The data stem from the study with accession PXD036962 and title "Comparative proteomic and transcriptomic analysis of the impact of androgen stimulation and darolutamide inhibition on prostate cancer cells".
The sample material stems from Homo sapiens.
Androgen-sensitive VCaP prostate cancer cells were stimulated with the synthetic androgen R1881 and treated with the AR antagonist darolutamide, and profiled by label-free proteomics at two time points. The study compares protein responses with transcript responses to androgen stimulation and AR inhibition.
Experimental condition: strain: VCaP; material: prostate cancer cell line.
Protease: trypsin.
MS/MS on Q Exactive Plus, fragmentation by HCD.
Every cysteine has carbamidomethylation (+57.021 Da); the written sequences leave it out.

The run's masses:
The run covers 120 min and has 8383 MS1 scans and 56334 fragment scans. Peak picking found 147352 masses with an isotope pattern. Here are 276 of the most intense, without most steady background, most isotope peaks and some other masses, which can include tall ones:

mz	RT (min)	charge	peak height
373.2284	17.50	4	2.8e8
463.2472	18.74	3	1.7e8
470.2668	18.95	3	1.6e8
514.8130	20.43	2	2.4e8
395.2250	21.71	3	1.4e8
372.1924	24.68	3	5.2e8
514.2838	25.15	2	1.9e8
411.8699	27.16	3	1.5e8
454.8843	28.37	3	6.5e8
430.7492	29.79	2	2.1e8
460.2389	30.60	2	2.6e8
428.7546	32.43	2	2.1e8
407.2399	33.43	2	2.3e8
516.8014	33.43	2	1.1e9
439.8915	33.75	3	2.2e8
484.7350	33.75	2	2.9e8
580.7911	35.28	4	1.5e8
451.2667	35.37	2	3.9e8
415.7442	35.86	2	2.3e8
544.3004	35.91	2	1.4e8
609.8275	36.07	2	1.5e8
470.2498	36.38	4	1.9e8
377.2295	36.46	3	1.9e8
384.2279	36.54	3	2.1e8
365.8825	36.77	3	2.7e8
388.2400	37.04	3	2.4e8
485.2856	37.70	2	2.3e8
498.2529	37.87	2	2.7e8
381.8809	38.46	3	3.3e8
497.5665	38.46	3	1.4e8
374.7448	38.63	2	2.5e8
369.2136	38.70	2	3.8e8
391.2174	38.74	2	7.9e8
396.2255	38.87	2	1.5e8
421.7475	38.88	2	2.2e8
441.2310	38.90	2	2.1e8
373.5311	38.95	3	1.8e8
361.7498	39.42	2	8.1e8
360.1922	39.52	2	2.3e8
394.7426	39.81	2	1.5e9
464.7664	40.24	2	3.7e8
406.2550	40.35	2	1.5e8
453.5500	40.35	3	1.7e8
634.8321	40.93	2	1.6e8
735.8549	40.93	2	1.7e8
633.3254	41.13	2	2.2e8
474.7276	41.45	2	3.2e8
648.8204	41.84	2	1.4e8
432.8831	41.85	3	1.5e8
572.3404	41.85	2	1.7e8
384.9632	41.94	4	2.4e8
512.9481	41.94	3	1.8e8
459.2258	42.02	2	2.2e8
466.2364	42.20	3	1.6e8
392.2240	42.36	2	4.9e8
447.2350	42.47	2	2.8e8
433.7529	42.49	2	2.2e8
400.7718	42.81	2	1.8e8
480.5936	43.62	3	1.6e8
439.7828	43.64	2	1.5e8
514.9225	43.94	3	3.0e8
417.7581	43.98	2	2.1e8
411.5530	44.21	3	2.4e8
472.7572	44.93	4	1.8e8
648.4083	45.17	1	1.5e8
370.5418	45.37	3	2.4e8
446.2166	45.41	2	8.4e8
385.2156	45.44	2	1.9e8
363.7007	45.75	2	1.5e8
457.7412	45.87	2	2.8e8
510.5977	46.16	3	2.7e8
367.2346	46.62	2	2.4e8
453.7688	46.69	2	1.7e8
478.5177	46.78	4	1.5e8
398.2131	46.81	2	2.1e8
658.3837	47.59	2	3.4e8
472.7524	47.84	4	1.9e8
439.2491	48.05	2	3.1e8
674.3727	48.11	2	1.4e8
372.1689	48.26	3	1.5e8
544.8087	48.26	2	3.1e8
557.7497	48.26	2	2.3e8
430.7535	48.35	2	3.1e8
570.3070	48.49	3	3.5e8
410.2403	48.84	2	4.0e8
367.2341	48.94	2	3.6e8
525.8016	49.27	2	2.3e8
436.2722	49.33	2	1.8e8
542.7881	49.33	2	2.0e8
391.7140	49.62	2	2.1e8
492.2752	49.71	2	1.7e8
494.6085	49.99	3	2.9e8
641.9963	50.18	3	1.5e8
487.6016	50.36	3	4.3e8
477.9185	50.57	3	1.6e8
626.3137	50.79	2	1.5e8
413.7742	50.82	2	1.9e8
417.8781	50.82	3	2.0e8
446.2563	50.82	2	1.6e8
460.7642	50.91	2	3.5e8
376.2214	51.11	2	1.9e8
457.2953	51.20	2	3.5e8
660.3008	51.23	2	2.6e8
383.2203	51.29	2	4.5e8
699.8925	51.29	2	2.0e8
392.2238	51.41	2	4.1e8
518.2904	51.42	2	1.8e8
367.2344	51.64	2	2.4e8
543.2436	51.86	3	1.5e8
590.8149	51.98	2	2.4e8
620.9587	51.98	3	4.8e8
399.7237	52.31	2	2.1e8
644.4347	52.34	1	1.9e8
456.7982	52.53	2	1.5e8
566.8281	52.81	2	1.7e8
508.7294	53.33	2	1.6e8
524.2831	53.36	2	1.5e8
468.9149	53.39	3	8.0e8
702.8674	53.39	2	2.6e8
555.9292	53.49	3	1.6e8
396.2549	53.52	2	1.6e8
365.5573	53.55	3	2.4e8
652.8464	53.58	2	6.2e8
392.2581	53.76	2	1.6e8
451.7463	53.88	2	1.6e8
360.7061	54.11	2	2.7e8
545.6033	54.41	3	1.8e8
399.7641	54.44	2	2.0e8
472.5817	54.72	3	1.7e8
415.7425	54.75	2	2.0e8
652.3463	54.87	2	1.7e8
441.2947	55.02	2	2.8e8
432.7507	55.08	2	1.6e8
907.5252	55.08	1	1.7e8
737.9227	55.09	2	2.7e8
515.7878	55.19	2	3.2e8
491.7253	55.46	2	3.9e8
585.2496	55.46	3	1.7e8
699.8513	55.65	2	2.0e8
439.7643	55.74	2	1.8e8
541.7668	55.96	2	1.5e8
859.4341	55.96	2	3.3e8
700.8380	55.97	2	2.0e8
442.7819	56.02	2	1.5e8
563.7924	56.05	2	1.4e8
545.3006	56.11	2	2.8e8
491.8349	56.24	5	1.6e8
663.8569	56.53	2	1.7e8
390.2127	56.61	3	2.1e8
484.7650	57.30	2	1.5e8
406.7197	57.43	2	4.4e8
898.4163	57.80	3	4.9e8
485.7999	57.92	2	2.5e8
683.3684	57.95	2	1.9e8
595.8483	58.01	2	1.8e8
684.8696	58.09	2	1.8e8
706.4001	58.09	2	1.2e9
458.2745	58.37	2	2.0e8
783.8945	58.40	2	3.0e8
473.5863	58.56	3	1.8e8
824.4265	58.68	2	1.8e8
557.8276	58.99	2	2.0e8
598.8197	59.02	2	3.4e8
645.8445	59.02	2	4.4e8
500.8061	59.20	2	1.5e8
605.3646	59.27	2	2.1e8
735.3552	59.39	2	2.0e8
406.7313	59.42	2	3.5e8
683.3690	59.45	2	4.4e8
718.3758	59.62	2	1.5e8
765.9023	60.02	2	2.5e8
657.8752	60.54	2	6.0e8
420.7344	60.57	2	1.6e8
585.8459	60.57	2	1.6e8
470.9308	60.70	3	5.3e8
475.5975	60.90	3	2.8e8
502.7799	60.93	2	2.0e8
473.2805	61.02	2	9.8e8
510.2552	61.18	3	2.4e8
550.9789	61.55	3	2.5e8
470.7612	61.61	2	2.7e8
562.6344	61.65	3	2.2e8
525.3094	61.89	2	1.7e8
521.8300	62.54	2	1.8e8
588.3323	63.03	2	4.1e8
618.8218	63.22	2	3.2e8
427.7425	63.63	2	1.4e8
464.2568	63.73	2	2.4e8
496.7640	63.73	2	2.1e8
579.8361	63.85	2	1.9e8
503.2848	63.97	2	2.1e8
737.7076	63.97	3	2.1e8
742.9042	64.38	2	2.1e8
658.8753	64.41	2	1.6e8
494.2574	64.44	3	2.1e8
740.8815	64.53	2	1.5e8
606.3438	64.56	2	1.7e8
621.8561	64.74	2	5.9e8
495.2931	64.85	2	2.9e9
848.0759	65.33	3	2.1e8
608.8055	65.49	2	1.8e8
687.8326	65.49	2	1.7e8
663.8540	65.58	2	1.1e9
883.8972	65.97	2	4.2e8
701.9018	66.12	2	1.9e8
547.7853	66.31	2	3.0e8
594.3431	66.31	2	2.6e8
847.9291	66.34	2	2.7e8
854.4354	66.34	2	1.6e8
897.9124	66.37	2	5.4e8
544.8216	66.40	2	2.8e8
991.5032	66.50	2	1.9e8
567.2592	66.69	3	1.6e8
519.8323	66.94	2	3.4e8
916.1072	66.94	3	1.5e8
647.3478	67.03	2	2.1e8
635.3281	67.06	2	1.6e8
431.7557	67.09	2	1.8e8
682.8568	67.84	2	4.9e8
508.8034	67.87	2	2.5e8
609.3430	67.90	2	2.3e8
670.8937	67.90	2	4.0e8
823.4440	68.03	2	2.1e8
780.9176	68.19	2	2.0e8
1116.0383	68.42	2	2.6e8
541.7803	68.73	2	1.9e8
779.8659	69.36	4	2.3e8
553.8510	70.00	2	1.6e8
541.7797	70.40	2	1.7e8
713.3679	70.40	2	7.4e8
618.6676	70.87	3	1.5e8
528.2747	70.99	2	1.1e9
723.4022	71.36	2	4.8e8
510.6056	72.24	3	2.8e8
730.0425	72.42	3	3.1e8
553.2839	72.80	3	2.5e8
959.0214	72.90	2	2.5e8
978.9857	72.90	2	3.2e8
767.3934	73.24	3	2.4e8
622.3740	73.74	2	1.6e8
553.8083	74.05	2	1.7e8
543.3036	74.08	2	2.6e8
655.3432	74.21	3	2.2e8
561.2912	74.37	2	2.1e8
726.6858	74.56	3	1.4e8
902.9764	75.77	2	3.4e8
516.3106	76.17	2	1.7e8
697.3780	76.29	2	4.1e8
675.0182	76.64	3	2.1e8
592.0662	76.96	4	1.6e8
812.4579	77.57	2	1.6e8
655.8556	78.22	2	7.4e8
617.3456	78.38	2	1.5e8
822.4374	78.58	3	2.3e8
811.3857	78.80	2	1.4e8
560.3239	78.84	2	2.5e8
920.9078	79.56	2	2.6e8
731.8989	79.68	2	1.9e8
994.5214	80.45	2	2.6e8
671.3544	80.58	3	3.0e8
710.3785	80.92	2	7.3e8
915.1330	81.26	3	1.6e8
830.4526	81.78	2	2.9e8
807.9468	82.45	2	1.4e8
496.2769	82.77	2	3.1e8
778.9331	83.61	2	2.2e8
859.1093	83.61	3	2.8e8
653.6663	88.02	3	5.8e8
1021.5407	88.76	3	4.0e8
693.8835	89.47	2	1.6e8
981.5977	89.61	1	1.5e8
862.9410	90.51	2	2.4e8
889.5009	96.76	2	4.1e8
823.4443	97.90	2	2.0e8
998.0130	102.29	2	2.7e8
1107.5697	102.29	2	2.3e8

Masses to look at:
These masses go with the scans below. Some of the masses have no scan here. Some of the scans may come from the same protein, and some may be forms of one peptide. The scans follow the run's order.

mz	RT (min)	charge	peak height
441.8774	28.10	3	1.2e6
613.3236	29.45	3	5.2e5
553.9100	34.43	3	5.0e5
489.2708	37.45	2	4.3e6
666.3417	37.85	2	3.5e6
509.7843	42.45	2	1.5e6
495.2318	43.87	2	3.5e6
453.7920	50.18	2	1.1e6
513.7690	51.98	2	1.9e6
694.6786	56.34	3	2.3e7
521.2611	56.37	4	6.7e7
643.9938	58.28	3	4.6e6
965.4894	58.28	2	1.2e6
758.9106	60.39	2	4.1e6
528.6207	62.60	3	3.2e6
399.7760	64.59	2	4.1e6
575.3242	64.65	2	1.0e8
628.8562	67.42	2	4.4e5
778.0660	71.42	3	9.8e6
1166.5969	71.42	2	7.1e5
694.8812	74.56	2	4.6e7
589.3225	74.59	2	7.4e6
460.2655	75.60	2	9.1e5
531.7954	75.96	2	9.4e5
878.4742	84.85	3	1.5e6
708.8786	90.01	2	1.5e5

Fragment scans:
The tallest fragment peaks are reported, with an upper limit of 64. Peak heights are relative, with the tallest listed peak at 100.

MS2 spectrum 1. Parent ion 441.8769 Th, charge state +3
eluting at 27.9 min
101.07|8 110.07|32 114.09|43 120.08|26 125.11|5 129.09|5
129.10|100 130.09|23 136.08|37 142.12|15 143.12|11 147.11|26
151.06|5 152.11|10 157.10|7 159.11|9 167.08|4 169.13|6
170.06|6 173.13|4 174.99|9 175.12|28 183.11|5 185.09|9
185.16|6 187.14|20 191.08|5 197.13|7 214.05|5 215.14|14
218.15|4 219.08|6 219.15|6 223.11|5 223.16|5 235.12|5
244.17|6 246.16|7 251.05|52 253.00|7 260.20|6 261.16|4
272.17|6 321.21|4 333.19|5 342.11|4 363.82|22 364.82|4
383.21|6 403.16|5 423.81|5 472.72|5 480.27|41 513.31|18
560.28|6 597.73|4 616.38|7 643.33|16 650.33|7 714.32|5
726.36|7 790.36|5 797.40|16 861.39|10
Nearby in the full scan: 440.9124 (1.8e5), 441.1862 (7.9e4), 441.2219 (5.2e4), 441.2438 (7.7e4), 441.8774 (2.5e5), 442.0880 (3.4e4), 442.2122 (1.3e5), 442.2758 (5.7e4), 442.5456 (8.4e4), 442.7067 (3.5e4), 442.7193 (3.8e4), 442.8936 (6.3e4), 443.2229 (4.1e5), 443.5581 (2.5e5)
Annotated peaks: 175.12 y1 | 246.16 y2 | 383.21 y3 | 480.27 y4 | 643.33 y5 | 790.36 y6 | 861.39 y7 | 215.14 b2 | 797.40 y7-CH4SO | 197.13 b2-H2O | 187.14 a2 | 110.07 imm. H | 136.08 imm. Y
Potential peptides: {"LTTM(+15.99)AM(+15.99)YPHAR": "very strong, 99%"}

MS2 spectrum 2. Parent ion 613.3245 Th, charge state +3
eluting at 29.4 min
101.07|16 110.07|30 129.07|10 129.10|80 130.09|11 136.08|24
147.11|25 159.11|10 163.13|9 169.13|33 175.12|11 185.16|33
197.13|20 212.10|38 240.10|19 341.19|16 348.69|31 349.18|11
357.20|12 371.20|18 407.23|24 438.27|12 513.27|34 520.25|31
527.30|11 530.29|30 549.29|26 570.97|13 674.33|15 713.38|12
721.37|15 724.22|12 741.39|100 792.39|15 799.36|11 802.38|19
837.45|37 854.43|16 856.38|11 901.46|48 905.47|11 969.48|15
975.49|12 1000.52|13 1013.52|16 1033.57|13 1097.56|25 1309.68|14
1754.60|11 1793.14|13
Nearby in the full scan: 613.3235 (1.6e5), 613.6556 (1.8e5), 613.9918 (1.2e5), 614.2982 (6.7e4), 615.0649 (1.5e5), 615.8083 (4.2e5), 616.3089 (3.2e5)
Annotated peaks: 147.11 y1 | 341.19 y3 | 674.33 y6 | 802.38 y7 | 901.46 y8 | 1000.52 y9 | 1097.56 y10 | 549.29 y10++ | 530.29 b5 | 741.39 b7 | 371.20 b7++ | 129.10 y1-H2O | 130.09 y1-NH3 | 837.45 y8-CH4SO | 513.27 b5-NH3 | 101.07 imm. Q | 110.07 imm. H
Potential peptides: {"KISSNPNPVVQM(+15.99)SVGHK": "very strong, 99%"}

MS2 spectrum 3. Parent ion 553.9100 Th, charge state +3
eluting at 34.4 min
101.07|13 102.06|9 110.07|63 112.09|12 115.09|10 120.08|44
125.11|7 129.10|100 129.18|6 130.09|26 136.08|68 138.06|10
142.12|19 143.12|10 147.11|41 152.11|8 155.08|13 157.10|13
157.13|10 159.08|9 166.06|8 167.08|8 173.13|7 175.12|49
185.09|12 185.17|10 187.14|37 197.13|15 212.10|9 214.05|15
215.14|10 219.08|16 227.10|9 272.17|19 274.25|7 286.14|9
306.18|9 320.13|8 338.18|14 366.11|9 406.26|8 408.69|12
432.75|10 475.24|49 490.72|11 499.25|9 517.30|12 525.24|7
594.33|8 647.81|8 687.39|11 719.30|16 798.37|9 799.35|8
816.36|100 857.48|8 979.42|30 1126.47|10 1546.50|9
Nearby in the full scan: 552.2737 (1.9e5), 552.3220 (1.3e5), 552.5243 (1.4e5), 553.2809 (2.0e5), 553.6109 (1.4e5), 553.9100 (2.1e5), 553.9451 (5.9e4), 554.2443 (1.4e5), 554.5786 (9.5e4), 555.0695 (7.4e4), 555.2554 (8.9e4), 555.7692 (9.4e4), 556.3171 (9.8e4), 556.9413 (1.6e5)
Annotated peaks: 175.12 y1 | 338.18 y2 | 475.24 y3 | 719.30 y5 | 816.36 y6 | 408.69 y6++ | 979.42 y7 | 1126.47 y8 | 215.14 b2 | 798.37 y6-H2O | 799.35 y6-NH3 | 197.13 b2-H2O | 187.14 a2 | 219.08 internal-M(+15.99)A | 227.10 internal-PE | 320.13 internal-TM(+15.99)A | 366.11 internal-M(+15.99)AM(+15.99) | 102.06 imm. E | 110.07 imm. H | 112.09 imm. R-NH3 | 136.08 imm. Y
Potential peptides: {"LTTM(+15.99)AM(+15.99)YPEDHYR": "very strong, 99%"}

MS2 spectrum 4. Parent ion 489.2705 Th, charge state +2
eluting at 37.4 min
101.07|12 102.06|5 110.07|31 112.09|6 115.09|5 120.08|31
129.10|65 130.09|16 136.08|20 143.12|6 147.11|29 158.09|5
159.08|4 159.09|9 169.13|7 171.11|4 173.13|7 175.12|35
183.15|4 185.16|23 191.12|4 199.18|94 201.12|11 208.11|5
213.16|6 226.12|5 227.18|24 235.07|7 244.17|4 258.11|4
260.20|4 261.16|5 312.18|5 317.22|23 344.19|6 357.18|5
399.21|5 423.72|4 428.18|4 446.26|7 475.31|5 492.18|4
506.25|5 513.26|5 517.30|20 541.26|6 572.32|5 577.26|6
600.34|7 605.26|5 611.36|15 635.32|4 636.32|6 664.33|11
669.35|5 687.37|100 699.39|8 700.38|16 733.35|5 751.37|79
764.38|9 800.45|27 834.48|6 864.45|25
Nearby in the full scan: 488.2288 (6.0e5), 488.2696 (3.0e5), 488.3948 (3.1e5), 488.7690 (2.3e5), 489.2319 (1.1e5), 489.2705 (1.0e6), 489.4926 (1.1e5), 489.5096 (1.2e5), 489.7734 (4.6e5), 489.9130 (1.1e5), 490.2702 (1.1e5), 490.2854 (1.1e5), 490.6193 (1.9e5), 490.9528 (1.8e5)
Annotated peaks: 147.11 y1 | 260.20 y2 | 317.22 y3 | 446.26 y4 | 517.30 y5 | 664.33 y6 | 751.37 y7 | 864.45 y8 | 227.18 b2 | 129.10 y1-H2O | 130.09 y1-NH3 | 600.34 y6-CH4SO | 687.37 y7-CH4SO | 733.35 y7-H2O | 800.45 y8-CH4SO | 423.72 y8-H2O++ | 199.18 a2 | 258.11 internal-AEG | 102.06 imm. E
Potential peptides: {"ILSM(+15.99)AEGIK": "very strong, 99%"}

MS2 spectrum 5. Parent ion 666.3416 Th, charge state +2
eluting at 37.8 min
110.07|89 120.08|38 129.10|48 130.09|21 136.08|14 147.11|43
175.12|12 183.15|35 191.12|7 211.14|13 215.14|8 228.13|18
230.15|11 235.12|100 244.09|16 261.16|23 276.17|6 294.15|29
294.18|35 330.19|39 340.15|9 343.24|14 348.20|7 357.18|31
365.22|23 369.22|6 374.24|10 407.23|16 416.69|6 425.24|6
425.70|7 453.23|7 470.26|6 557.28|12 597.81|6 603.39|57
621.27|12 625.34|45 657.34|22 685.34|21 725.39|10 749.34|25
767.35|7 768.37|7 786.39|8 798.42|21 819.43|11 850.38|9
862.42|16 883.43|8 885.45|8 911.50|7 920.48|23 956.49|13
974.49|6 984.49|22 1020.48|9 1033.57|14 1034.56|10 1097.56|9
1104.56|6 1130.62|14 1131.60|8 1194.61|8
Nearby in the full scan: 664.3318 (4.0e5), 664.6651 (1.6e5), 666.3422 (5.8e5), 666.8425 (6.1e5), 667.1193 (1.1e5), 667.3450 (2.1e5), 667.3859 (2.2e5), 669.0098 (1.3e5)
Annotated peaks: 147.11 y1 | 294.18 y2 | 365.22 y3 | 883.43 y9 | 984.49 y10 | 1097.56 y11 | 1194.61 y12 | 597.81 y12++ | 235.12 b2 | 348.20 b3 | 767.35 b8 | 129.10 y1-H2O | 130.09 y1-NH3 | 276.17 y2-H2O | 819.43 y9-CH4SO | 920.48 y10-CH4SO | 1033.57 y11-CH4SO | 1130.62 y12-CH4SO | 330.19 b3-H2O | 749.34 b8-H2O | 850.38 b9-H2O | 425.70 b9-H2O++ | 1020.48 b11-H2O | 657.34 precursor-H2O++ | 183.15 internal-PL-CO | 211.14 internal-PL | 215.14 internal-LT | 110.07 imm. H | 120.08 imm. F
Potential peptides: {"HPLTGGGM(+15.99)TVAFK": "very strong, 99%"}

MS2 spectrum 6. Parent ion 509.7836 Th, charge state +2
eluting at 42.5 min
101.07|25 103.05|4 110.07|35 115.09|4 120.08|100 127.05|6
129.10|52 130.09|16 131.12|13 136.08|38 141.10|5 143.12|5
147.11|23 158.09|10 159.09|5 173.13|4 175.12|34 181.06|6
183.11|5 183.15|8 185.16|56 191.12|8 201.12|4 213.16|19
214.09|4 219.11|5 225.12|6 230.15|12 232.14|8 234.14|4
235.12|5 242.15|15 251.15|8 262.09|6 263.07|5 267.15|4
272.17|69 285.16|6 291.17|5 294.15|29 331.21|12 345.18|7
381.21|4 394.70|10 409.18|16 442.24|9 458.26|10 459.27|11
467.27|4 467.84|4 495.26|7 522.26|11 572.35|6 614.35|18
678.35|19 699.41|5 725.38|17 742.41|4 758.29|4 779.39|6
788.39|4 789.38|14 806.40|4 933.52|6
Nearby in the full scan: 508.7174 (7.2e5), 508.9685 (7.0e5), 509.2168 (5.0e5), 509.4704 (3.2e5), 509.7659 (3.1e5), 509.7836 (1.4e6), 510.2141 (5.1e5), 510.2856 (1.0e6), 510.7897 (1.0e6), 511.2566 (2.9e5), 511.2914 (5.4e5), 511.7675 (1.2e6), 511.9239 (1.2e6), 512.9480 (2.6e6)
Annotated peaks: 147.11 y1 | 294.15 y2 | 409.18 y3 | 522.26 y4 | 678.35 y6 | 806.40 y7 | 213.16 b2 | 129.10 y1-H2O | 130.09 y1-NH3 | 230.15 y2-CH4SO | 345.18 y3-CH4SO | 458.26 y4-CH4SO | 614.35 y6-CH4SO | 742.41 y7-CH4SO | 788.39 y7-H2O | 789.38 y7-NH3 | 394.70 y7-H2O++ | 381.21 b4-NH3 | 185.16 a2 | 285.16 internal-QGV | 101.07 imm. Q
Potential peptides: {"VLQGVIDM(+15.99)K": "very strong, 99%"}

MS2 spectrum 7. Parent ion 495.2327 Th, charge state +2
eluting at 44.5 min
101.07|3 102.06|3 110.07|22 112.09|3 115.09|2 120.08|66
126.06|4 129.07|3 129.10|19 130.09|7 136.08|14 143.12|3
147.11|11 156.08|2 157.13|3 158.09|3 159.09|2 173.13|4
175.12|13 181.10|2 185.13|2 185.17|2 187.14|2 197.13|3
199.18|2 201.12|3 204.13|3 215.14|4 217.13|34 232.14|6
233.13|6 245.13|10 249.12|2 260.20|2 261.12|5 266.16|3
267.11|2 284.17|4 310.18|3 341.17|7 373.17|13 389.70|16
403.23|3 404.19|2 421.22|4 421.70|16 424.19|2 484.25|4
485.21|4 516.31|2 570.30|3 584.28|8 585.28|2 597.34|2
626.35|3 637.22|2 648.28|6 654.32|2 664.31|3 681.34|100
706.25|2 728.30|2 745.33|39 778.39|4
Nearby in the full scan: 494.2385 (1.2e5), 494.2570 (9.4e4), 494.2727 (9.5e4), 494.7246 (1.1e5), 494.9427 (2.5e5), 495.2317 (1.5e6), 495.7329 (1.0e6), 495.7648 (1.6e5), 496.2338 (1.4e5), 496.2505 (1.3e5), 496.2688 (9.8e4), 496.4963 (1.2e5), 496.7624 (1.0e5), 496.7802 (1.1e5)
Annotated peaks: 175.12 y1 | 485.21 y3 | 648.28 y4 | 745.33 y5 | 373.17 y5++ | 421.70 y6++ | 245.13 b2 | 158.09 y1-NH3 | 421.22 y3-CH4SO | 584.28 y4-CH4SO | 681.34 y5-CH4SO | 728.30 y5-NH3 | 341.17 y5-CH4SO++ | 778.39 y6-CH4SO | 389.70 y6-CH4SO++ | 217.13 a2 | 233.13 internal-PY-CO | 261.12 internal-PY | 424.19 internal-PYY | 112.09 imm. R-NH3 | 120.08 imm. F | 136.08 imm. Y
Potential peptides: {"FPPYYM(+15.99)R": "very strong, 99%"}

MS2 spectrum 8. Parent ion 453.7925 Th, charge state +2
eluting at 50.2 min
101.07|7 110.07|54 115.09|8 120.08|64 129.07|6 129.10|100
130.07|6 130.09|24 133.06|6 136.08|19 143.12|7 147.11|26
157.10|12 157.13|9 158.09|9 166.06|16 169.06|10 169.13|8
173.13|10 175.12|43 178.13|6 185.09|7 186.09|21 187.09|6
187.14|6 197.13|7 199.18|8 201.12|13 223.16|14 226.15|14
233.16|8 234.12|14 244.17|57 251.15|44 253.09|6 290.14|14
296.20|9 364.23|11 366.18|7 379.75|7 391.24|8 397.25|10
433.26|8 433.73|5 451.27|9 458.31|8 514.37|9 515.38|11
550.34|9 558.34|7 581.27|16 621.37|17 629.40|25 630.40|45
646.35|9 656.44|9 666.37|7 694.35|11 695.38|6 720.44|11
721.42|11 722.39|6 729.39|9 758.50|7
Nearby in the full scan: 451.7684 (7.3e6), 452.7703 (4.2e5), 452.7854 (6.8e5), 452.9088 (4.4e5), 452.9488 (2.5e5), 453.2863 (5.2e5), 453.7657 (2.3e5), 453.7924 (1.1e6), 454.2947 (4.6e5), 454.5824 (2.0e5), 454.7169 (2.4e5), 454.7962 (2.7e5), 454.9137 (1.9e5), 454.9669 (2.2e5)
Annotated peaks: 147.11 y1 | 244.17 y2 | 656.44 y6 | 397.25 y7++ | 251.15 b2 | 364.23 b3 | 451.27 b4 | 129.10 y1-H2O | 130.09 y1-NH3 | 226.15 y2-H2O | 433.26 b4-H2O | 223.16 a2 | 110.07 imm. H
Potential peptides: {"LHLSIVPK": "very strong, 99%"}

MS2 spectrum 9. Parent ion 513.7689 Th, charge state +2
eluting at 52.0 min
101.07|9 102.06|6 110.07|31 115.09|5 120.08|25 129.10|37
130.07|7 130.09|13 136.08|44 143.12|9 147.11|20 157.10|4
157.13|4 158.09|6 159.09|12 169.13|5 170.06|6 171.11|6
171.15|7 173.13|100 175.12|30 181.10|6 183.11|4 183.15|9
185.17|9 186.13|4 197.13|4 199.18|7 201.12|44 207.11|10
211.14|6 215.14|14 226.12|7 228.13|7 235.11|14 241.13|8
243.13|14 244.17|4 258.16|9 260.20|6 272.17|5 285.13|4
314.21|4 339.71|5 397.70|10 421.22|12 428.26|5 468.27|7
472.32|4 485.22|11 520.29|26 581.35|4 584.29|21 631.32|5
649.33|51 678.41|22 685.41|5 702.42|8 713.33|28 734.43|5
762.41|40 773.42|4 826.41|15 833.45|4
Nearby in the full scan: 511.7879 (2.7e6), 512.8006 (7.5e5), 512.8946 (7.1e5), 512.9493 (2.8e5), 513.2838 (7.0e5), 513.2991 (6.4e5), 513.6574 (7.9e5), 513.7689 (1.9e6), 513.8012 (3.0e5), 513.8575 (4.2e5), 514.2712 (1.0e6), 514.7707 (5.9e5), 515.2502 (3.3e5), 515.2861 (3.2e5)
Annotated peaks: 175.12 y1 | 485.22 y3 | 584.29 y4 | 713.33 y5 | 826.41 y6 | 201.12 b2 | 314.21 b3 | 158.09 y1-NH3 | 421.22 y3-CH4SO | 520.29 y4-CH4SO | 649.33 y5-CH4SO | 762.41 y6-CH4SO | 183.11 b2-H2O | 173.13 a2 | 102.06 imm. E | 136.08 imm. Y
Potential peptides: {"SLIEVYM(+15.99)R": "very strong, 99%"}

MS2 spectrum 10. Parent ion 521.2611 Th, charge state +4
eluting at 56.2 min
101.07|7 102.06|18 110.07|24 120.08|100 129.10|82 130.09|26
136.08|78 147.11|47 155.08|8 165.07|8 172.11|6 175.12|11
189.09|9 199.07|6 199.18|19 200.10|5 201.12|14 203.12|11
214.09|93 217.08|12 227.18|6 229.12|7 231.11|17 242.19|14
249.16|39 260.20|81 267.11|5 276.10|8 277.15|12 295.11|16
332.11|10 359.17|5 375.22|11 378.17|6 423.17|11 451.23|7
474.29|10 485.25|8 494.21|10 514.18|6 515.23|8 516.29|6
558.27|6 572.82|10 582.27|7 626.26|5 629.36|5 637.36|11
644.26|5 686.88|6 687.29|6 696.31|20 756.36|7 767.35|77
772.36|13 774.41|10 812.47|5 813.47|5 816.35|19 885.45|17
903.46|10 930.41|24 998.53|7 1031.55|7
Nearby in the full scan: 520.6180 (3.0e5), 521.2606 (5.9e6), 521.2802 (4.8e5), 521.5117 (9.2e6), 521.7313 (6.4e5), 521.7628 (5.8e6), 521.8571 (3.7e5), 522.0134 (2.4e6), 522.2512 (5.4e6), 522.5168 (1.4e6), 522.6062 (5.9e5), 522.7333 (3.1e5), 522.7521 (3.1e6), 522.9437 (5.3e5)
Annotated peaks: 147.11 y1 | 260.20 y2 | 375.22 y3 | 474.29 y4 | 637.36 y5 | 774.41 y6 | 903.46 y7 | 1031.55 y8 | 572.82 y9++ | 629.36 y10++ | 686.88 y11++ | 295.11 b2 | 423.17 b3 | 494.21 b4 | 129.10 y1-H2O | 130.09 y1-NH3 | 242.19 y2-H2O | 885.45 y7-H2O | 231.11 b2-CH4SO | 359.17 b3-CH4SO | 172.11 internal-QA-CO | 189.09 internal-SE-CO | 199.07 internal-SE-H2O | 199.18 internal-LL-CO | 200.10 internal-QA | 201.12 internal-DL-CO | 217.08 internal-SE | 227.18 internal-LL | 229.12 internal-DL | 267.11 internal-EH | 276.10 internal-M(+15.99)Q | 332.11 internal-SED | 378.17 internal-YVD | 558.27 internal-KEHY | 101.07 imm. Q | 102.06 imm. E | 110.07 imm. H | 120.08 imm. F | 136.08 imm. Y
Potential peptides: {"FM(+15.99)QASEDLLKEHYVDLK": "very strong, 99%"}
Looks chimeric with: LYANMFER (2+), giving 175.12 y1 | 277.15 b2 | 451.23 y3 | 582.27 y4 | 696.31 y5 | 767.35 y6 | 930.41 y7

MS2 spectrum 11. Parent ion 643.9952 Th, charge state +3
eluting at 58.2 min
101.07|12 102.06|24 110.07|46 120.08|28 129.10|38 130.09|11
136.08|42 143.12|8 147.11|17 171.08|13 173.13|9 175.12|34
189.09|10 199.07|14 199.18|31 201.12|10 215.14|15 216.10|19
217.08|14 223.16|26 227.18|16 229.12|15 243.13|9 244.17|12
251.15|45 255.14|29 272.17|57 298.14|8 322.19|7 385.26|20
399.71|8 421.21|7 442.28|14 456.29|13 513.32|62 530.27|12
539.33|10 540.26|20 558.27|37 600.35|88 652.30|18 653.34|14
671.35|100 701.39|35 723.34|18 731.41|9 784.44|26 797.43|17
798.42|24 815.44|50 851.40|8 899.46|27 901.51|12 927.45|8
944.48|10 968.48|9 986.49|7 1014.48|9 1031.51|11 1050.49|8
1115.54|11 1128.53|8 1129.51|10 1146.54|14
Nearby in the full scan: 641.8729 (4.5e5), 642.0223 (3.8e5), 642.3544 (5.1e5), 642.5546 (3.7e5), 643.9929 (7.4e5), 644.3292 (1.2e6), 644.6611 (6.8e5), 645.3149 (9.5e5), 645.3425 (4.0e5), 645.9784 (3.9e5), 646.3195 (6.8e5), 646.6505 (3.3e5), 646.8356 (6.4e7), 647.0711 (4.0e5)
Annotated peaks: 175.12 y1 | 272.17 y2 | 385.26 y3 | 456.29 y4 | 513.32 y5 | 600.35 y6 | 701.39 y7 | 815.44 y8 | 944.48 y9 | 1031.51 y10 | 1146.54 y11 | 251.15 b2 | 558.27 b5 | 671.35 b6 | 784.44 b7 | 899.46 b8 | 986.49 b9 | 1115.54 b10 | 255.14 y2-NH3 | 797.43 y8-H2O | 798.42 y8-NH3 | 399.71 y8-NH3++ | 927.45 y9-NH3 | 1014.48 y10-NH3 | 1128.53 y11-H2O | 1129.51 y11-NH3 | 540.26 b5-H2O | 653.34 b6-H2O | 968.48 b9-H2O | 223.16 a2 | 530.27 a5 | 171.08 internal-TS-H2O | 189.09 internal-TS | 199.07 internal-SE-H2O | 199.18 internal-LL-CO | 201.12 internal-LD-CO | 216.10 internal-NT | 217.08 internal-SE | 227.18 internal-LL | 229.12 internal-LD | 421.21 internal-LGSY | 102.06 imm. E | 110.07 imm. H | 136.08 imm. Y
Potential peptides: {"HLGSYLLDSENTSGALPR": "very strong, 99%"}

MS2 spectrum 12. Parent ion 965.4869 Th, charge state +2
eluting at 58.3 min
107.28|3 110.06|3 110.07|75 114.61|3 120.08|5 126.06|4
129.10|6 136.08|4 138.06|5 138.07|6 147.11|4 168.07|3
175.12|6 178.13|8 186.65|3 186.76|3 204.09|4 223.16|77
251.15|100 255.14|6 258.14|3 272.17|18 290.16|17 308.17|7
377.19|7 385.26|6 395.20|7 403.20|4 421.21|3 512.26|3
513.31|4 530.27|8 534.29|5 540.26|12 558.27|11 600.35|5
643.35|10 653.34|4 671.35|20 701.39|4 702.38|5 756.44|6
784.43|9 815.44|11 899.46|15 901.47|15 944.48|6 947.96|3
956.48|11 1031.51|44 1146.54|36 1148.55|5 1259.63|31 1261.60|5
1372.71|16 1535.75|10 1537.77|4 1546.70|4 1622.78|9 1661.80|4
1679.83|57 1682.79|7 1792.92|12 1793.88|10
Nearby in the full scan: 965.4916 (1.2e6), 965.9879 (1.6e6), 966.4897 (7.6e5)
The same neutral mass as scan 11, at another charge and at about the same time. Shared peaks include that scan's y3, y5, y6, y7, y8, y9, y10 and y11.
Annotated peaks: 175.12 y1 | 272.17 y2 | 385.26 y3 | 513.31 y5 | 600.35 y6 | 701.39 y7 | 815.44 y8 | 944.48 y9 | 1031.51 y10 | 1146.54 y11 | 1259.63 y12 | 1372.71 y13 | 1535.75 y14 | 1679.83 y16 | 1792.92 y17 | 251.15 b2 | 308.17 b3 | 395.20 b4 | 558.27 b5 | 671.35 b6 | 784.43 b7 | 899.46 b8 | 255.14 y2-NH3 | 1661.80 y16-H2O | 290.16 b3-H2O | 377.19 b4-H2O | 540.26 b5-H2O | 653.34 b6-H2O | 223.16 a2 | 530.27 a5 | 643.35 a6 | 756.44 a7 | 956.48 precursor-H2O++ | 258.14 internal-LGS | 421.21 internal-LGSY | 110.07 imm. H | 136.08 imm. Y
Potential peptides: {"HLGSYLLDSENTSGALPR": "very strong, 99%"}

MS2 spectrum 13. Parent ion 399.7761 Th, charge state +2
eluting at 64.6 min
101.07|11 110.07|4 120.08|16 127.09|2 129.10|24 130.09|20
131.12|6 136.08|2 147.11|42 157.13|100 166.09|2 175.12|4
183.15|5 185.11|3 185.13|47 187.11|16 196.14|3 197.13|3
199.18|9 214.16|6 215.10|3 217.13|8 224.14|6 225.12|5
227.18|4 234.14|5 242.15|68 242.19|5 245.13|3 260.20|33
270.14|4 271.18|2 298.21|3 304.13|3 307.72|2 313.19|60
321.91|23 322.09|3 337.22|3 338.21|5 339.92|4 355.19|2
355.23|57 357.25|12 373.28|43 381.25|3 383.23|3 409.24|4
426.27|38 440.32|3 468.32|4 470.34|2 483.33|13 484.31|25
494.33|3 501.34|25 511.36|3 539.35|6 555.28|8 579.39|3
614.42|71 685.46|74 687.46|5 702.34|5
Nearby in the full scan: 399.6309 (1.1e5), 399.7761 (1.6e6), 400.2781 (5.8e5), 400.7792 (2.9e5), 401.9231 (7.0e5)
Annotated peaks: 147.11 y1 | 260.20 y2 | 373.28 y3 | 501.34 y4 | 614.42 y5 | 307.72 y5++ | 685.46 y6 | 185.13 b2 | 298.21 b3 | 426.27 b4 | 539.35 b5 | 129.10 y1-H2O | 130.09 y1-NH3 | 242.19 y2-H2O | 483.33 y4-H2O | 484.31 y4-NH3 | 409.24 b4-NH3 | 157.13 a2 | 511.36 a5 | 199.18 internal-LL-CO | 214.16 internal-IQ-CO | 227.18 internal-LL | 242.15 internal-IQ | 313.19 internal-AIQ | 355.23 internal-IQL | 468.32 internal-IQLL | 101.07 imm. Q
Potential peptides: {"LAIQLLK": "strong, 90%"}

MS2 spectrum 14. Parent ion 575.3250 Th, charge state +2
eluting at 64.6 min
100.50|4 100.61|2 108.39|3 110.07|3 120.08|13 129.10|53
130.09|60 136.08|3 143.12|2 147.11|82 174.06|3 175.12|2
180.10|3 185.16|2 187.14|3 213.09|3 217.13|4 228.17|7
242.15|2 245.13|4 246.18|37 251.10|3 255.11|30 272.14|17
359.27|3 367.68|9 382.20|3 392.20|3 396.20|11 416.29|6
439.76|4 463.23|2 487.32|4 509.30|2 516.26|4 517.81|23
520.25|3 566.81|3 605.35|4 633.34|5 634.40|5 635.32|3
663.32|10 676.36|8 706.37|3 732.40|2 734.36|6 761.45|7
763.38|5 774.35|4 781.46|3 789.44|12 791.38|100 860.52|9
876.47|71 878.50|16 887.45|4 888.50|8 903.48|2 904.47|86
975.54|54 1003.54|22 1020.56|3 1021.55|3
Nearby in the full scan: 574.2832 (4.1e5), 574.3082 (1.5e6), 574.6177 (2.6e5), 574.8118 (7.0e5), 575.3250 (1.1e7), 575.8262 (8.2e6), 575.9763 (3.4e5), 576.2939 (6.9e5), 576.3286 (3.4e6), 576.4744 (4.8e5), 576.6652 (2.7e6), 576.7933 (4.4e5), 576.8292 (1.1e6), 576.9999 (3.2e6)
Annotated peaks: 147.11 y1 | 246.18 y2 | 359.27 y3 | 416.29 y4 | 487.32 y5 | 634.40 y6 | 781.46 y7 | 439.76 y8++ | 517.81 y9++ | 272.14 b2 | 516.26 b4 | 663.32 b5 | 734.36 b6 | 367.68 b6++ | 791.38 b7 | 396.20 b7++ | 904.47 b8 | 1003.54 b9 | 129.10 y1-H2O | 130.09 y1-NH3 | 228.17 y2-H2O | 509.30 y9-NH3++ | 255.11 b2-NH3 | 774.35 b7-NH3 | 887.45 b8-NH3 | 706.37 a6 | 763.38 a7 | 876.47 a8 | 975.54 a9 | 566.81 precursor-NH3++ | 217.13 internal-PF-CO | 242.15 internal-AGL | 245.13 internal-PF | 392.20 internal-PFF | 463.23 internal-PFFA | 520.25 internal-PFFAG | 633.34 internal-PFFAGL | 120.08 imm. F
Potential peptides: {"DRPFFAGLVK": "very strong, 99%"}

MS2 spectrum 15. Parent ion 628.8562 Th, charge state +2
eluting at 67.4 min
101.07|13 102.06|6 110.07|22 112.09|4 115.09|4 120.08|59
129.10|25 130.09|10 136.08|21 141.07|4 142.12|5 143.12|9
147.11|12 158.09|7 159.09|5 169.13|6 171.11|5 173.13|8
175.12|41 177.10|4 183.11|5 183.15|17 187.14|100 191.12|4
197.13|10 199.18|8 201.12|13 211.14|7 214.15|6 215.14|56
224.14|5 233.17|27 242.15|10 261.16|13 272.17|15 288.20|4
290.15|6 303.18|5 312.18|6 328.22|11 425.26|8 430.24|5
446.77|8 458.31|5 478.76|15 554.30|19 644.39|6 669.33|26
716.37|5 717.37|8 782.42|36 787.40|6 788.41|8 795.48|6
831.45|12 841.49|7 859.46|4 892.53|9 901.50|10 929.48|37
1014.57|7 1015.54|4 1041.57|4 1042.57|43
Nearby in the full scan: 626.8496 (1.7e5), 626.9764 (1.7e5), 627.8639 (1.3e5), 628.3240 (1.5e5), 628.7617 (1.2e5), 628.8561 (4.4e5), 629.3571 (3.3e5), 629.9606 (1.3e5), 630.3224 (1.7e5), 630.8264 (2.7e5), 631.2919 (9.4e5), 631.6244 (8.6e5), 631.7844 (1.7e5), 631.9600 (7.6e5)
Annotated peaks: 175.12 y1 | 312.18 y2 | 425.26 y3 | 554.30 y4 | 669.33 y5 | 782.42 y6 | 929.48 y7 | 1042.57 y8 | 215.14 b2 | 328.22 b3 | 158.09 y1-NH3 | 197.13 b2-H2O | 187.14 a2 | 233.17 internal-LF-CO | 261.16 internal-LF | 102.06 imm. E | 110.07 imm. H | 112.09 imm. R-NH3 | 120.08 imm. F
Potential peptides: {"TILFIDEIHR": "very strong, 99%"}

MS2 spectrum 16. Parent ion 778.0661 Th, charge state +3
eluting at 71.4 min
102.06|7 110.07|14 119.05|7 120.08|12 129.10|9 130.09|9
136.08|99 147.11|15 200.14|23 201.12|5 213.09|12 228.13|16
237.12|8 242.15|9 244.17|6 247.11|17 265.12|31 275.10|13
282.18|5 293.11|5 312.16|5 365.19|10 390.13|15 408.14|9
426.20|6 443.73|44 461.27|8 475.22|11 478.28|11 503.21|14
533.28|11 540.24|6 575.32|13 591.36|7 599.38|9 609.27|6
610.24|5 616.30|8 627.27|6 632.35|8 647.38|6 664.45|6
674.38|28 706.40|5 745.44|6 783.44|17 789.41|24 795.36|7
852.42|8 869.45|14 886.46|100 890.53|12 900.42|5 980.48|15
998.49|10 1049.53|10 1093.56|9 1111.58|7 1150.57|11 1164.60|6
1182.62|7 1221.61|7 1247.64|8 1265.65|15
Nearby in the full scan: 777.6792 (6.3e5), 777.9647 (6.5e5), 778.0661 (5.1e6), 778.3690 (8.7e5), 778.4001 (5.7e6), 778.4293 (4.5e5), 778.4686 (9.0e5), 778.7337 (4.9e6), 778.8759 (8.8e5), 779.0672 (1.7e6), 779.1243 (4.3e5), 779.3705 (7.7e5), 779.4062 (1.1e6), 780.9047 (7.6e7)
Annotated peaks: 147.11 y1 | 461.27 y4 | 575.32 y5 | 674.38 y6 | 789.41 y7 | 886.46 y8 | 443.73 y8++ | 1049.53 y9 | 1150.57 y10 | 1221.61 y11 | 293.11 b2 | 408.14 b3 | 998.49 b8 | 1111.58 b9 | 1182.62 b10 | 129.10 y1-H2O | 130.09 y1-NH3 | 275.10 b2-H2O | 390.13 b3-H2O | 503.21 b4-H2O | 616.30 b5-H2O | 852.42 b7-H2O | 980.48 b8-H2O | 1164.60 b10-H2O | 1265.65 b11-H2O | 102.06 a1 | 265.12 a2 | 201.12 internal-SI | 213.09 internal-PD | 242.15 internal-QL | 312.16 internal-PDV | 365.19 internal-VHQ | 426.20 internal-PDVN | 475.22 internal-YPDV | 478.28 internal-IVHQ | 540.24 internal-PDVNN | 627.27 internal-PDVNNS | 110.07 imm. H | 136.08 imm. Y
Potential peptides: {"EYDLIVHQLATYPDVNNSIK": "very strong, 99%"}

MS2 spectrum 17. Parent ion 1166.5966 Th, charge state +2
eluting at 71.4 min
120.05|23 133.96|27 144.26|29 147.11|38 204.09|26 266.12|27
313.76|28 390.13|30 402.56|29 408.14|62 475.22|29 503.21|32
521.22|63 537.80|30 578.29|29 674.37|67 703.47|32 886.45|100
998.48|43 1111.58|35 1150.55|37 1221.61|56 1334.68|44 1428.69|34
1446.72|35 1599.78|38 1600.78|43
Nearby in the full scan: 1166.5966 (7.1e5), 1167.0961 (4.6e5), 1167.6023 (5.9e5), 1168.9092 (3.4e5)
Same neutral mass as scan 16, at another charge and at about the same time. The peaks in common include scan 16's b3, b8, b9, y1, y6, y8, y10 and y11.
Annotated peaks: 147.11 y1 | 674.37 y6 | 886.45 y8 | 1150.55 y10 | 1221.61 y11 | 1334.68 y12 | 1599.78 y14 | 408.14 b3 | 521.22 b4 | 998.48 b8 | 1111.58 b9 | 1446.72 b12 | 390.13 b3-H2O | 503.21 b4-H2O | 1428.69 b12-H2O | 266.12 internal-HQ | 475.22 internal-YPDV | 1600.78 y14 isotope
Potential peptides: {"EYDLIVHQLATYPDVNNSIK": "strong, 90%"}

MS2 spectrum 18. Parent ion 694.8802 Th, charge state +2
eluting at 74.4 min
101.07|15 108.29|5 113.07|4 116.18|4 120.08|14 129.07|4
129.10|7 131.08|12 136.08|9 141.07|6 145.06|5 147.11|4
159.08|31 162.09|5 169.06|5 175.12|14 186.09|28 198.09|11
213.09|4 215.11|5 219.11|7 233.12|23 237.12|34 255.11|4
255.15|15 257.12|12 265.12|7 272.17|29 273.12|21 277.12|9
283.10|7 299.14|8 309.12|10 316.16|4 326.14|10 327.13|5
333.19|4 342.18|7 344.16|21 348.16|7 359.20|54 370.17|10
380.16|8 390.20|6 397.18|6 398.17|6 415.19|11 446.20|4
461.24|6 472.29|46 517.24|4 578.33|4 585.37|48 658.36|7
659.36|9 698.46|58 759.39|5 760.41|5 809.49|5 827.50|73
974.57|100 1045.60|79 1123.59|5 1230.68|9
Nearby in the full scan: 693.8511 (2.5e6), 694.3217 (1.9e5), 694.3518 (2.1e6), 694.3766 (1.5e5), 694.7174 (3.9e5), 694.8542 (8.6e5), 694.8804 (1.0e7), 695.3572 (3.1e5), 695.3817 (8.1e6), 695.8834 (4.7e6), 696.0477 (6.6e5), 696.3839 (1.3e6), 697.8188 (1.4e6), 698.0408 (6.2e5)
Annotated peaks: 175.12 y1 | 272.17 y2 | 359.20 y3 | 472.29 y4 | 585.37 y5 | 698.46 y6 | 827.50 y7 | 974.57 y8 | 1045.60 y9 | 1230.68 y11 | 659.36 y12++ | 159.08 b2 | 344.16 b4 | 415.19 b5 | 255.15 y2-NH3 | 342.18 y3-NH3 | 809.49 y7-H2O | 578.33 y10-H2O++ | 141.07 b2-H2O | 198.09 b3-H2O | 326.14 b4-H2O | 327.13 b4-NH3 | 397.18 b5-H2O | 398.17 b5-NH3 | 131.08 a2 | 316.16 a4 | 145.06 internal-SG | 186.09 internal-GQ | 219.11 internal-AF | 255.11 internal-SGQ-H2O | 257.12 internal-GQA | 273.12 internal-SGQ | 277.12 internal-FE | 348.16 internal-AFE | 390.20 internal-FEL | 461.24 internal-AFEL | 101.07 imm. Q | 120.08 imm. F
Potential peptides: {"ASGQAFELILSPR": "very strong, 99%"}

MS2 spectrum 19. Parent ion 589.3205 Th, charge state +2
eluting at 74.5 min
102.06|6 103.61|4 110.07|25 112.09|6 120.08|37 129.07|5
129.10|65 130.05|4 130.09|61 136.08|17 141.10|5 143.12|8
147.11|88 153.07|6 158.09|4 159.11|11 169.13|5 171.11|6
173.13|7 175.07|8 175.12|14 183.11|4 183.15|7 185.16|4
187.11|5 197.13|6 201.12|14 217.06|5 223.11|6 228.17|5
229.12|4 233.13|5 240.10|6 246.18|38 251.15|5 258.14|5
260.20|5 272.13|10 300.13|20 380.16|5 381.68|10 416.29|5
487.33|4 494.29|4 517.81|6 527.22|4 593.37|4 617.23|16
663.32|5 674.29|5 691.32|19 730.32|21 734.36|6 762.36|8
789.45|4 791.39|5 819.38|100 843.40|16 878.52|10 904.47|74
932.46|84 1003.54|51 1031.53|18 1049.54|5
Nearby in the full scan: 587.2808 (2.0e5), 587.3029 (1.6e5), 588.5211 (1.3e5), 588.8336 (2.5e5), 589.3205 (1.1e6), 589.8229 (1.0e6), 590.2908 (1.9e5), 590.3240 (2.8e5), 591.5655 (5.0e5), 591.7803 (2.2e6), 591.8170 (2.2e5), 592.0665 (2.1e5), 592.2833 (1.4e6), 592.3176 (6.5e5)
Against scan 14, the neutral mass is about 27.99 Da heavier. The peaks in common include scan 14's y1, y2, y4, y5 and y9++. Shifted by that mass, divided by the ion's charge: scan 14's b2 to 300.13, b5 to 691.32, b6 to 762.36, b6++ to 381.68, b7 to 819.38.
Annotated peaks: 147.11 y1 | 246.18 y2 | 416.29 y4 | 487.33 y5 | 878.52 y8 | 517.81 y9++ | 300.13 b2 | 691.32 b5 | 762.36 b6 | 381.68 b6++ | 819.38 b7 | 932.46 b8 | 1031.53 b9 | 129.10 y1-H2O | 130.09 y1-NH3 | 228.17 y2-H2O | 380.16 b3-NH3 | 527.22 b4-NH3 | 674.29 b5-NH3 | 272.13 a2 | 663.32 a5 | 734.36 a6 | 791.39 a7 | 904.47 a8 | 1003.54 a9 | 129.07 internal-AG | 143.12 internal-GL-CO | 171.11 internal-GL | 112.09 imm. R-NH3 | 120.08 imm. F
Potential peptides: {"(+27.99)-DRPFFAGLVK": "moderate, 80%"}

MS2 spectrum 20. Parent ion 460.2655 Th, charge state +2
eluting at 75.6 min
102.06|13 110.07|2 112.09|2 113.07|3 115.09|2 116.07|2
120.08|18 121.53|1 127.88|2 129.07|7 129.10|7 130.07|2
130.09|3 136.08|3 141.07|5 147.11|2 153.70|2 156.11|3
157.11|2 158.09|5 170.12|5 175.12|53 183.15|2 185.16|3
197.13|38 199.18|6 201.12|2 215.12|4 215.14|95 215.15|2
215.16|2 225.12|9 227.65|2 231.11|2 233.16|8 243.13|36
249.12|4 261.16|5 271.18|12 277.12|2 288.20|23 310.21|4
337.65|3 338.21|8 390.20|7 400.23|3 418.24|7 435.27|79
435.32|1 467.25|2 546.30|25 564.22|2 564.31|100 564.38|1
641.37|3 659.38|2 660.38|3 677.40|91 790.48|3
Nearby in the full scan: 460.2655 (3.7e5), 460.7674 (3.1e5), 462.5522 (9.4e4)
Annotated peaks: 175.12 y1 | 288.20 y2 | 435.27 y3 | 564.31 y4 | 677.40 y5 | 790.48 y6 | 243.13 b2 | 157.11 y1-H2O | 158.09 y1-NH3 | 271.18 y2-NH3 | 418.24 y3-NH3 | 546.30 y4-H2O | 659.38 y5-H2O | 660.38 y5-NH3 | 225.12 b2-H2O | 338.21 b3-H2O | 467.25 b4-H2O | 102.06 a1 | 215.14 a2 | 233.16 internal-FL-CO | 249.12 internal-EF-CO | 261.16 internal-FL | 277.12 internal-EF | 390.20 internal-LEF | 112.09 imm. R-NH3 | 120.08 imm. F
Potential peptides: {"ELLEFLR": "very strong, 99%"}

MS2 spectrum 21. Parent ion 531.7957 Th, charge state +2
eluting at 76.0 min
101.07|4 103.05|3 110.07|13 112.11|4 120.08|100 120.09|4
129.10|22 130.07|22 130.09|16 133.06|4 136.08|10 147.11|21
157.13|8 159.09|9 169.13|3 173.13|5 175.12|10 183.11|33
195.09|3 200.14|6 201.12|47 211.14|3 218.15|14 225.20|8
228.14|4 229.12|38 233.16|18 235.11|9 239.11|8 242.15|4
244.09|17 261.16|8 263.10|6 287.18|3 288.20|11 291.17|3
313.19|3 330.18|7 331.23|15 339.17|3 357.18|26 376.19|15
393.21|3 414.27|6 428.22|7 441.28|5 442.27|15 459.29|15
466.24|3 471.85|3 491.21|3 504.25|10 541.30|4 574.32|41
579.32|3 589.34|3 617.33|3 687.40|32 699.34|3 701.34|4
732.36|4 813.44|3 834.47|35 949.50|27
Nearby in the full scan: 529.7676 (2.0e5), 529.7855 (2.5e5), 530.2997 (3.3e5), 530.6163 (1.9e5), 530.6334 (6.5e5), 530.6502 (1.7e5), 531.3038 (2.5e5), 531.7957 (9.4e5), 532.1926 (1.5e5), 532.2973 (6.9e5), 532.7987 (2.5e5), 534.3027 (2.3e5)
Annotated peaks: 147.11 y1 | 218.15 y2 | 331.23 y3 | 459.29 y4 | 574.32 y5 | 687.40 y6 | 834.47 y7 | 949.50 y8 | 229.12 b2 | 376.19 b3 | 732.36 b6 | 129.10 y1-H2O | 130.09 y1-NH3 | 200.14 y2-H2O | 441.28 y4-H2O | 442.27 y4-NH3 | 201.12 a2 | 233.16 internal-FL-CO | 235.11 internal-DF-CO | 242.15 internal-QL | 244.09 internal-DQ | 261.16 internal-FL | 263.10 internal-DF | 313.19 internal-QLA | 357.18 internal-LDQ | 428.22 internal-DQLA | 491.21 internal-DFLD | 504.25 internal-FLDQ | 101.07 imm. Q | 120.08 imm. F
Potential peptides: {"LDFLDQLAK": "very strong, 99%"}

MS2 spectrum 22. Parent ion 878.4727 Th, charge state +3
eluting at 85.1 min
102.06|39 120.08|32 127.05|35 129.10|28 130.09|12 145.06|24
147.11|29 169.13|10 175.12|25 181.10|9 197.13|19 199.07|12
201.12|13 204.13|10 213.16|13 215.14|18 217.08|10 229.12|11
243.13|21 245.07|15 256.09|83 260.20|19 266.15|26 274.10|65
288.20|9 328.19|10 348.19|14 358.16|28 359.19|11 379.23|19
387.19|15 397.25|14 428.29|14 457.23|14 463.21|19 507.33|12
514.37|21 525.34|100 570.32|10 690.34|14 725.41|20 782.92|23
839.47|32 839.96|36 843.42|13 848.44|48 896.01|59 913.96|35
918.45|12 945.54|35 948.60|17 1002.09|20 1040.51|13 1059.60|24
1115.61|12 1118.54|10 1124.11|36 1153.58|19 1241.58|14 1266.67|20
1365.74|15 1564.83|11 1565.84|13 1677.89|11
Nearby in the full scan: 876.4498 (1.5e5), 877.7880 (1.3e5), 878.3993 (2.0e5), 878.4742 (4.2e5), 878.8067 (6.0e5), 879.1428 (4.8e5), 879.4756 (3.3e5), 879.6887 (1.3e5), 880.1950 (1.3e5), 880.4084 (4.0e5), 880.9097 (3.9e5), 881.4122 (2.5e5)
Annotated peaks: 147.11 y1 | 260.20 y2 | 428.29 y4 | 525.34 y5 | 948.60 y9 | 725.41 y13++ | 1564.83 y14 | 782.92 y14++ | 1677.89 y15 | 839.47 y15++ | 896.01 y16++ | 945.54 y17++ | 1002.09 y18++ | 1059.60 y19++ | 1124.11 y20++ | 145.06 b2 | 274.10 b3 | 387.19 b4 | 843.42 b8 | 129.10 y1-H2O | 130.09 y1-NH3 | 1115.61 y20-NH3++ | 127.05 b2-H2O | 256.09 b3-H2O | 359.19 a4 | 169.13 internal-PV-CO | 197.13 internal-PV | 199.07 internal-SE-H2O | 201.12 internal-DL-CO | 213.16 internal-LV | 215.14 internal-EI-CO | 217.08 internal-SE | 229.12 internal-DL | 243.13 internal-EI | 245.07 internal-ED | 266.15 internal-PPA | 328.19 internal-DLV | 358.16 internal-IED | 379.23 internal-LPPA | 457.23 internal-EDLV | 102.06 imm. E | 839.96 y15++ isotope | 1565.84 y14 isotope
Potential peptides: {"GSEIEDLVLLDEESRPVNLPPALK": "very strong, 99%"}

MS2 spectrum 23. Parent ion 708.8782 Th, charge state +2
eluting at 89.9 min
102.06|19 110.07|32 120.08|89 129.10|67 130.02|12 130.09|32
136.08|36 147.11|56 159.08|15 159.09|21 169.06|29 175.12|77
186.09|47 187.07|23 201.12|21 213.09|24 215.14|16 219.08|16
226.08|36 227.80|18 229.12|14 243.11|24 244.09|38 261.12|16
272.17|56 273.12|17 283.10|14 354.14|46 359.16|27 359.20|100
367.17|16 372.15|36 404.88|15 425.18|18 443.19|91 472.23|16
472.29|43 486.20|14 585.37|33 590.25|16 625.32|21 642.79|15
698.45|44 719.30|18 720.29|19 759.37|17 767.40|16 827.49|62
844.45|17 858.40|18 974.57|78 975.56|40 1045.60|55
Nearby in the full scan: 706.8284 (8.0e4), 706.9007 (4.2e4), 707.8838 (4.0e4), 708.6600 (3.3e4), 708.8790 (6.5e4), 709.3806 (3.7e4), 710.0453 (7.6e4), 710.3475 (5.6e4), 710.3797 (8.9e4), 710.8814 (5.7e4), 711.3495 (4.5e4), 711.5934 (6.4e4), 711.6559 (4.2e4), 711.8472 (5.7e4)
Against scan 18, the neutral mass is about 28.00 Da heavier. The peaks in common include that scan's y2, y3, y4, y5, y6, y7, y8 and y9. Shifted by that mass: scan 18's b2 to 187.07, b4 to 372.15, b5 to 443.19.
Annotated peaks: 175.12 y1 | 272.17 y2 | 359.20 y3 | 472.29 y4 | 585.37 y5 | 698.45 y6 | 827.49 y7 | 974.57 y8 | 1045.60 y9 | 187.07 b2 | 244.09 b3 | 372.15 b4 | 443.19 b5 | 590.25 b6 | 719.30 b7 | 169.06 b2-H2O | 226.08 b3-H2O | 354.14 b4-H2O | 425.18 b5-H2O | 159.08 a2 | 186.09 internal-GQ | 201.12 internal-LS | 273.12 internal-SGQ | 102.06 imm. E | 120.08 imm. F
Potential peptides: {"(+27.99)-ASGQAFELILSPR": "strong, 85%"}

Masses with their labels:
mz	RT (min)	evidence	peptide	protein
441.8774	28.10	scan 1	LTTM(+15.99)AM(+15.99)YPHAR	a variant or close relative of RHOT1
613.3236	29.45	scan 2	KISSNPNPVVQM(+15.99)SVGHK	ESYT2
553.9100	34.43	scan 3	LTTM(+15.99)AM(+15.99)YPEDHYR	a variant or close relative of RHOT1
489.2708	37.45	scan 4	ILSM(+15.99)AEGIK	CDKN2AIP
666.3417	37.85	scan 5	HPLTGGGM(+15.99)TVAFK	SQLE
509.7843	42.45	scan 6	VLQGVIDM(+15.99)K	ARMC8 (or a close relative)
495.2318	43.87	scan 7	FPPYYM(+15.99)R	YBX1
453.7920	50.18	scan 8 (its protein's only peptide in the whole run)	LHLSIVPK	PI4K2B (rests on one peptide)
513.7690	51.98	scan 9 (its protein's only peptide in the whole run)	SLIEVYM(+15.99)R	NAGA (rests on one peptide)
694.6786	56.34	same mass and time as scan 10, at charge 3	FM(+15.99)QASEDLLKEHYVDLK	NME2 (or a close relative)
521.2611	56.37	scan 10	FM(+15.99)QASEDLLKEHYVDLK	NME2 (or a close relative)
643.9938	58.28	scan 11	HLGSYLLDSENTSGALPR	NKX3-1
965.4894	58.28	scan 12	HLGSYLLDSENTSGALPR	NKX3-1
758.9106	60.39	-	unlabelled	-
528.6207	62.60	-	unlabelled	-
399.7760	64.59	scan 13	LAIQLLK	NUP188 (or a close relative)
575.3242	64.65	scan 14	DRPFFAGLVK	NME2 (or a close relative)
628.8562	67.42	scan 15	TILFIDEIHR	WRNIP1
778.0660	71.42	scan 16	EYDLIVHQLATYPDVNNSIK	VPS26A
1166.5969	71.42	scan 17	EYDLIVHQLATYPDVNNSIK	VPS26A
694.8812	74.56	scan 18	ASGQAFELILSPR	STMN1
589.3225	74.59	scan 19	(+27.99)-DRPFFAGLVK (uncertain)	NME2 (or a close relative), if the peptide is right
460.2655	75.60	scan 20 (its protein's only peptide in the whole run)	ELLEFLR	SNX22 (rests on one peptide)
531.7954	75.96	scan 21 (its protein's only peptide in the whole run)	LDFLDQLAK	KDM5A (rests on one peptide)
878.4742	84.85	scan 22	GSEIEDLVLLDEESRPVNLPPALK	CDKN2AIP
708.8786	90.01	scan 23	(+27.99)-ASGQAFELILSPR	STMN1

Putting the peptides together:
- Scans 1 and 3: 2 peptides of Mitochondrial Rho GTPase 1 (RHOT1, Q8IXI2) or of its close relatives.
- Scans 4 and 22: 2 peptides of CDKN2A-interacting protein (CDKN2AIP, Q9NXV6). These scans cover residues 100-108 and 551-574 of its 580 residues.
- Scans 10 and 14: 2 peptides of Isoform 3 of Nucleoside diphosphate kinase B (NME2, P22392-2). These scans cover residues 40-66 of its 267 residues. Each could also come from a close relative. Scan 19 may belong here too.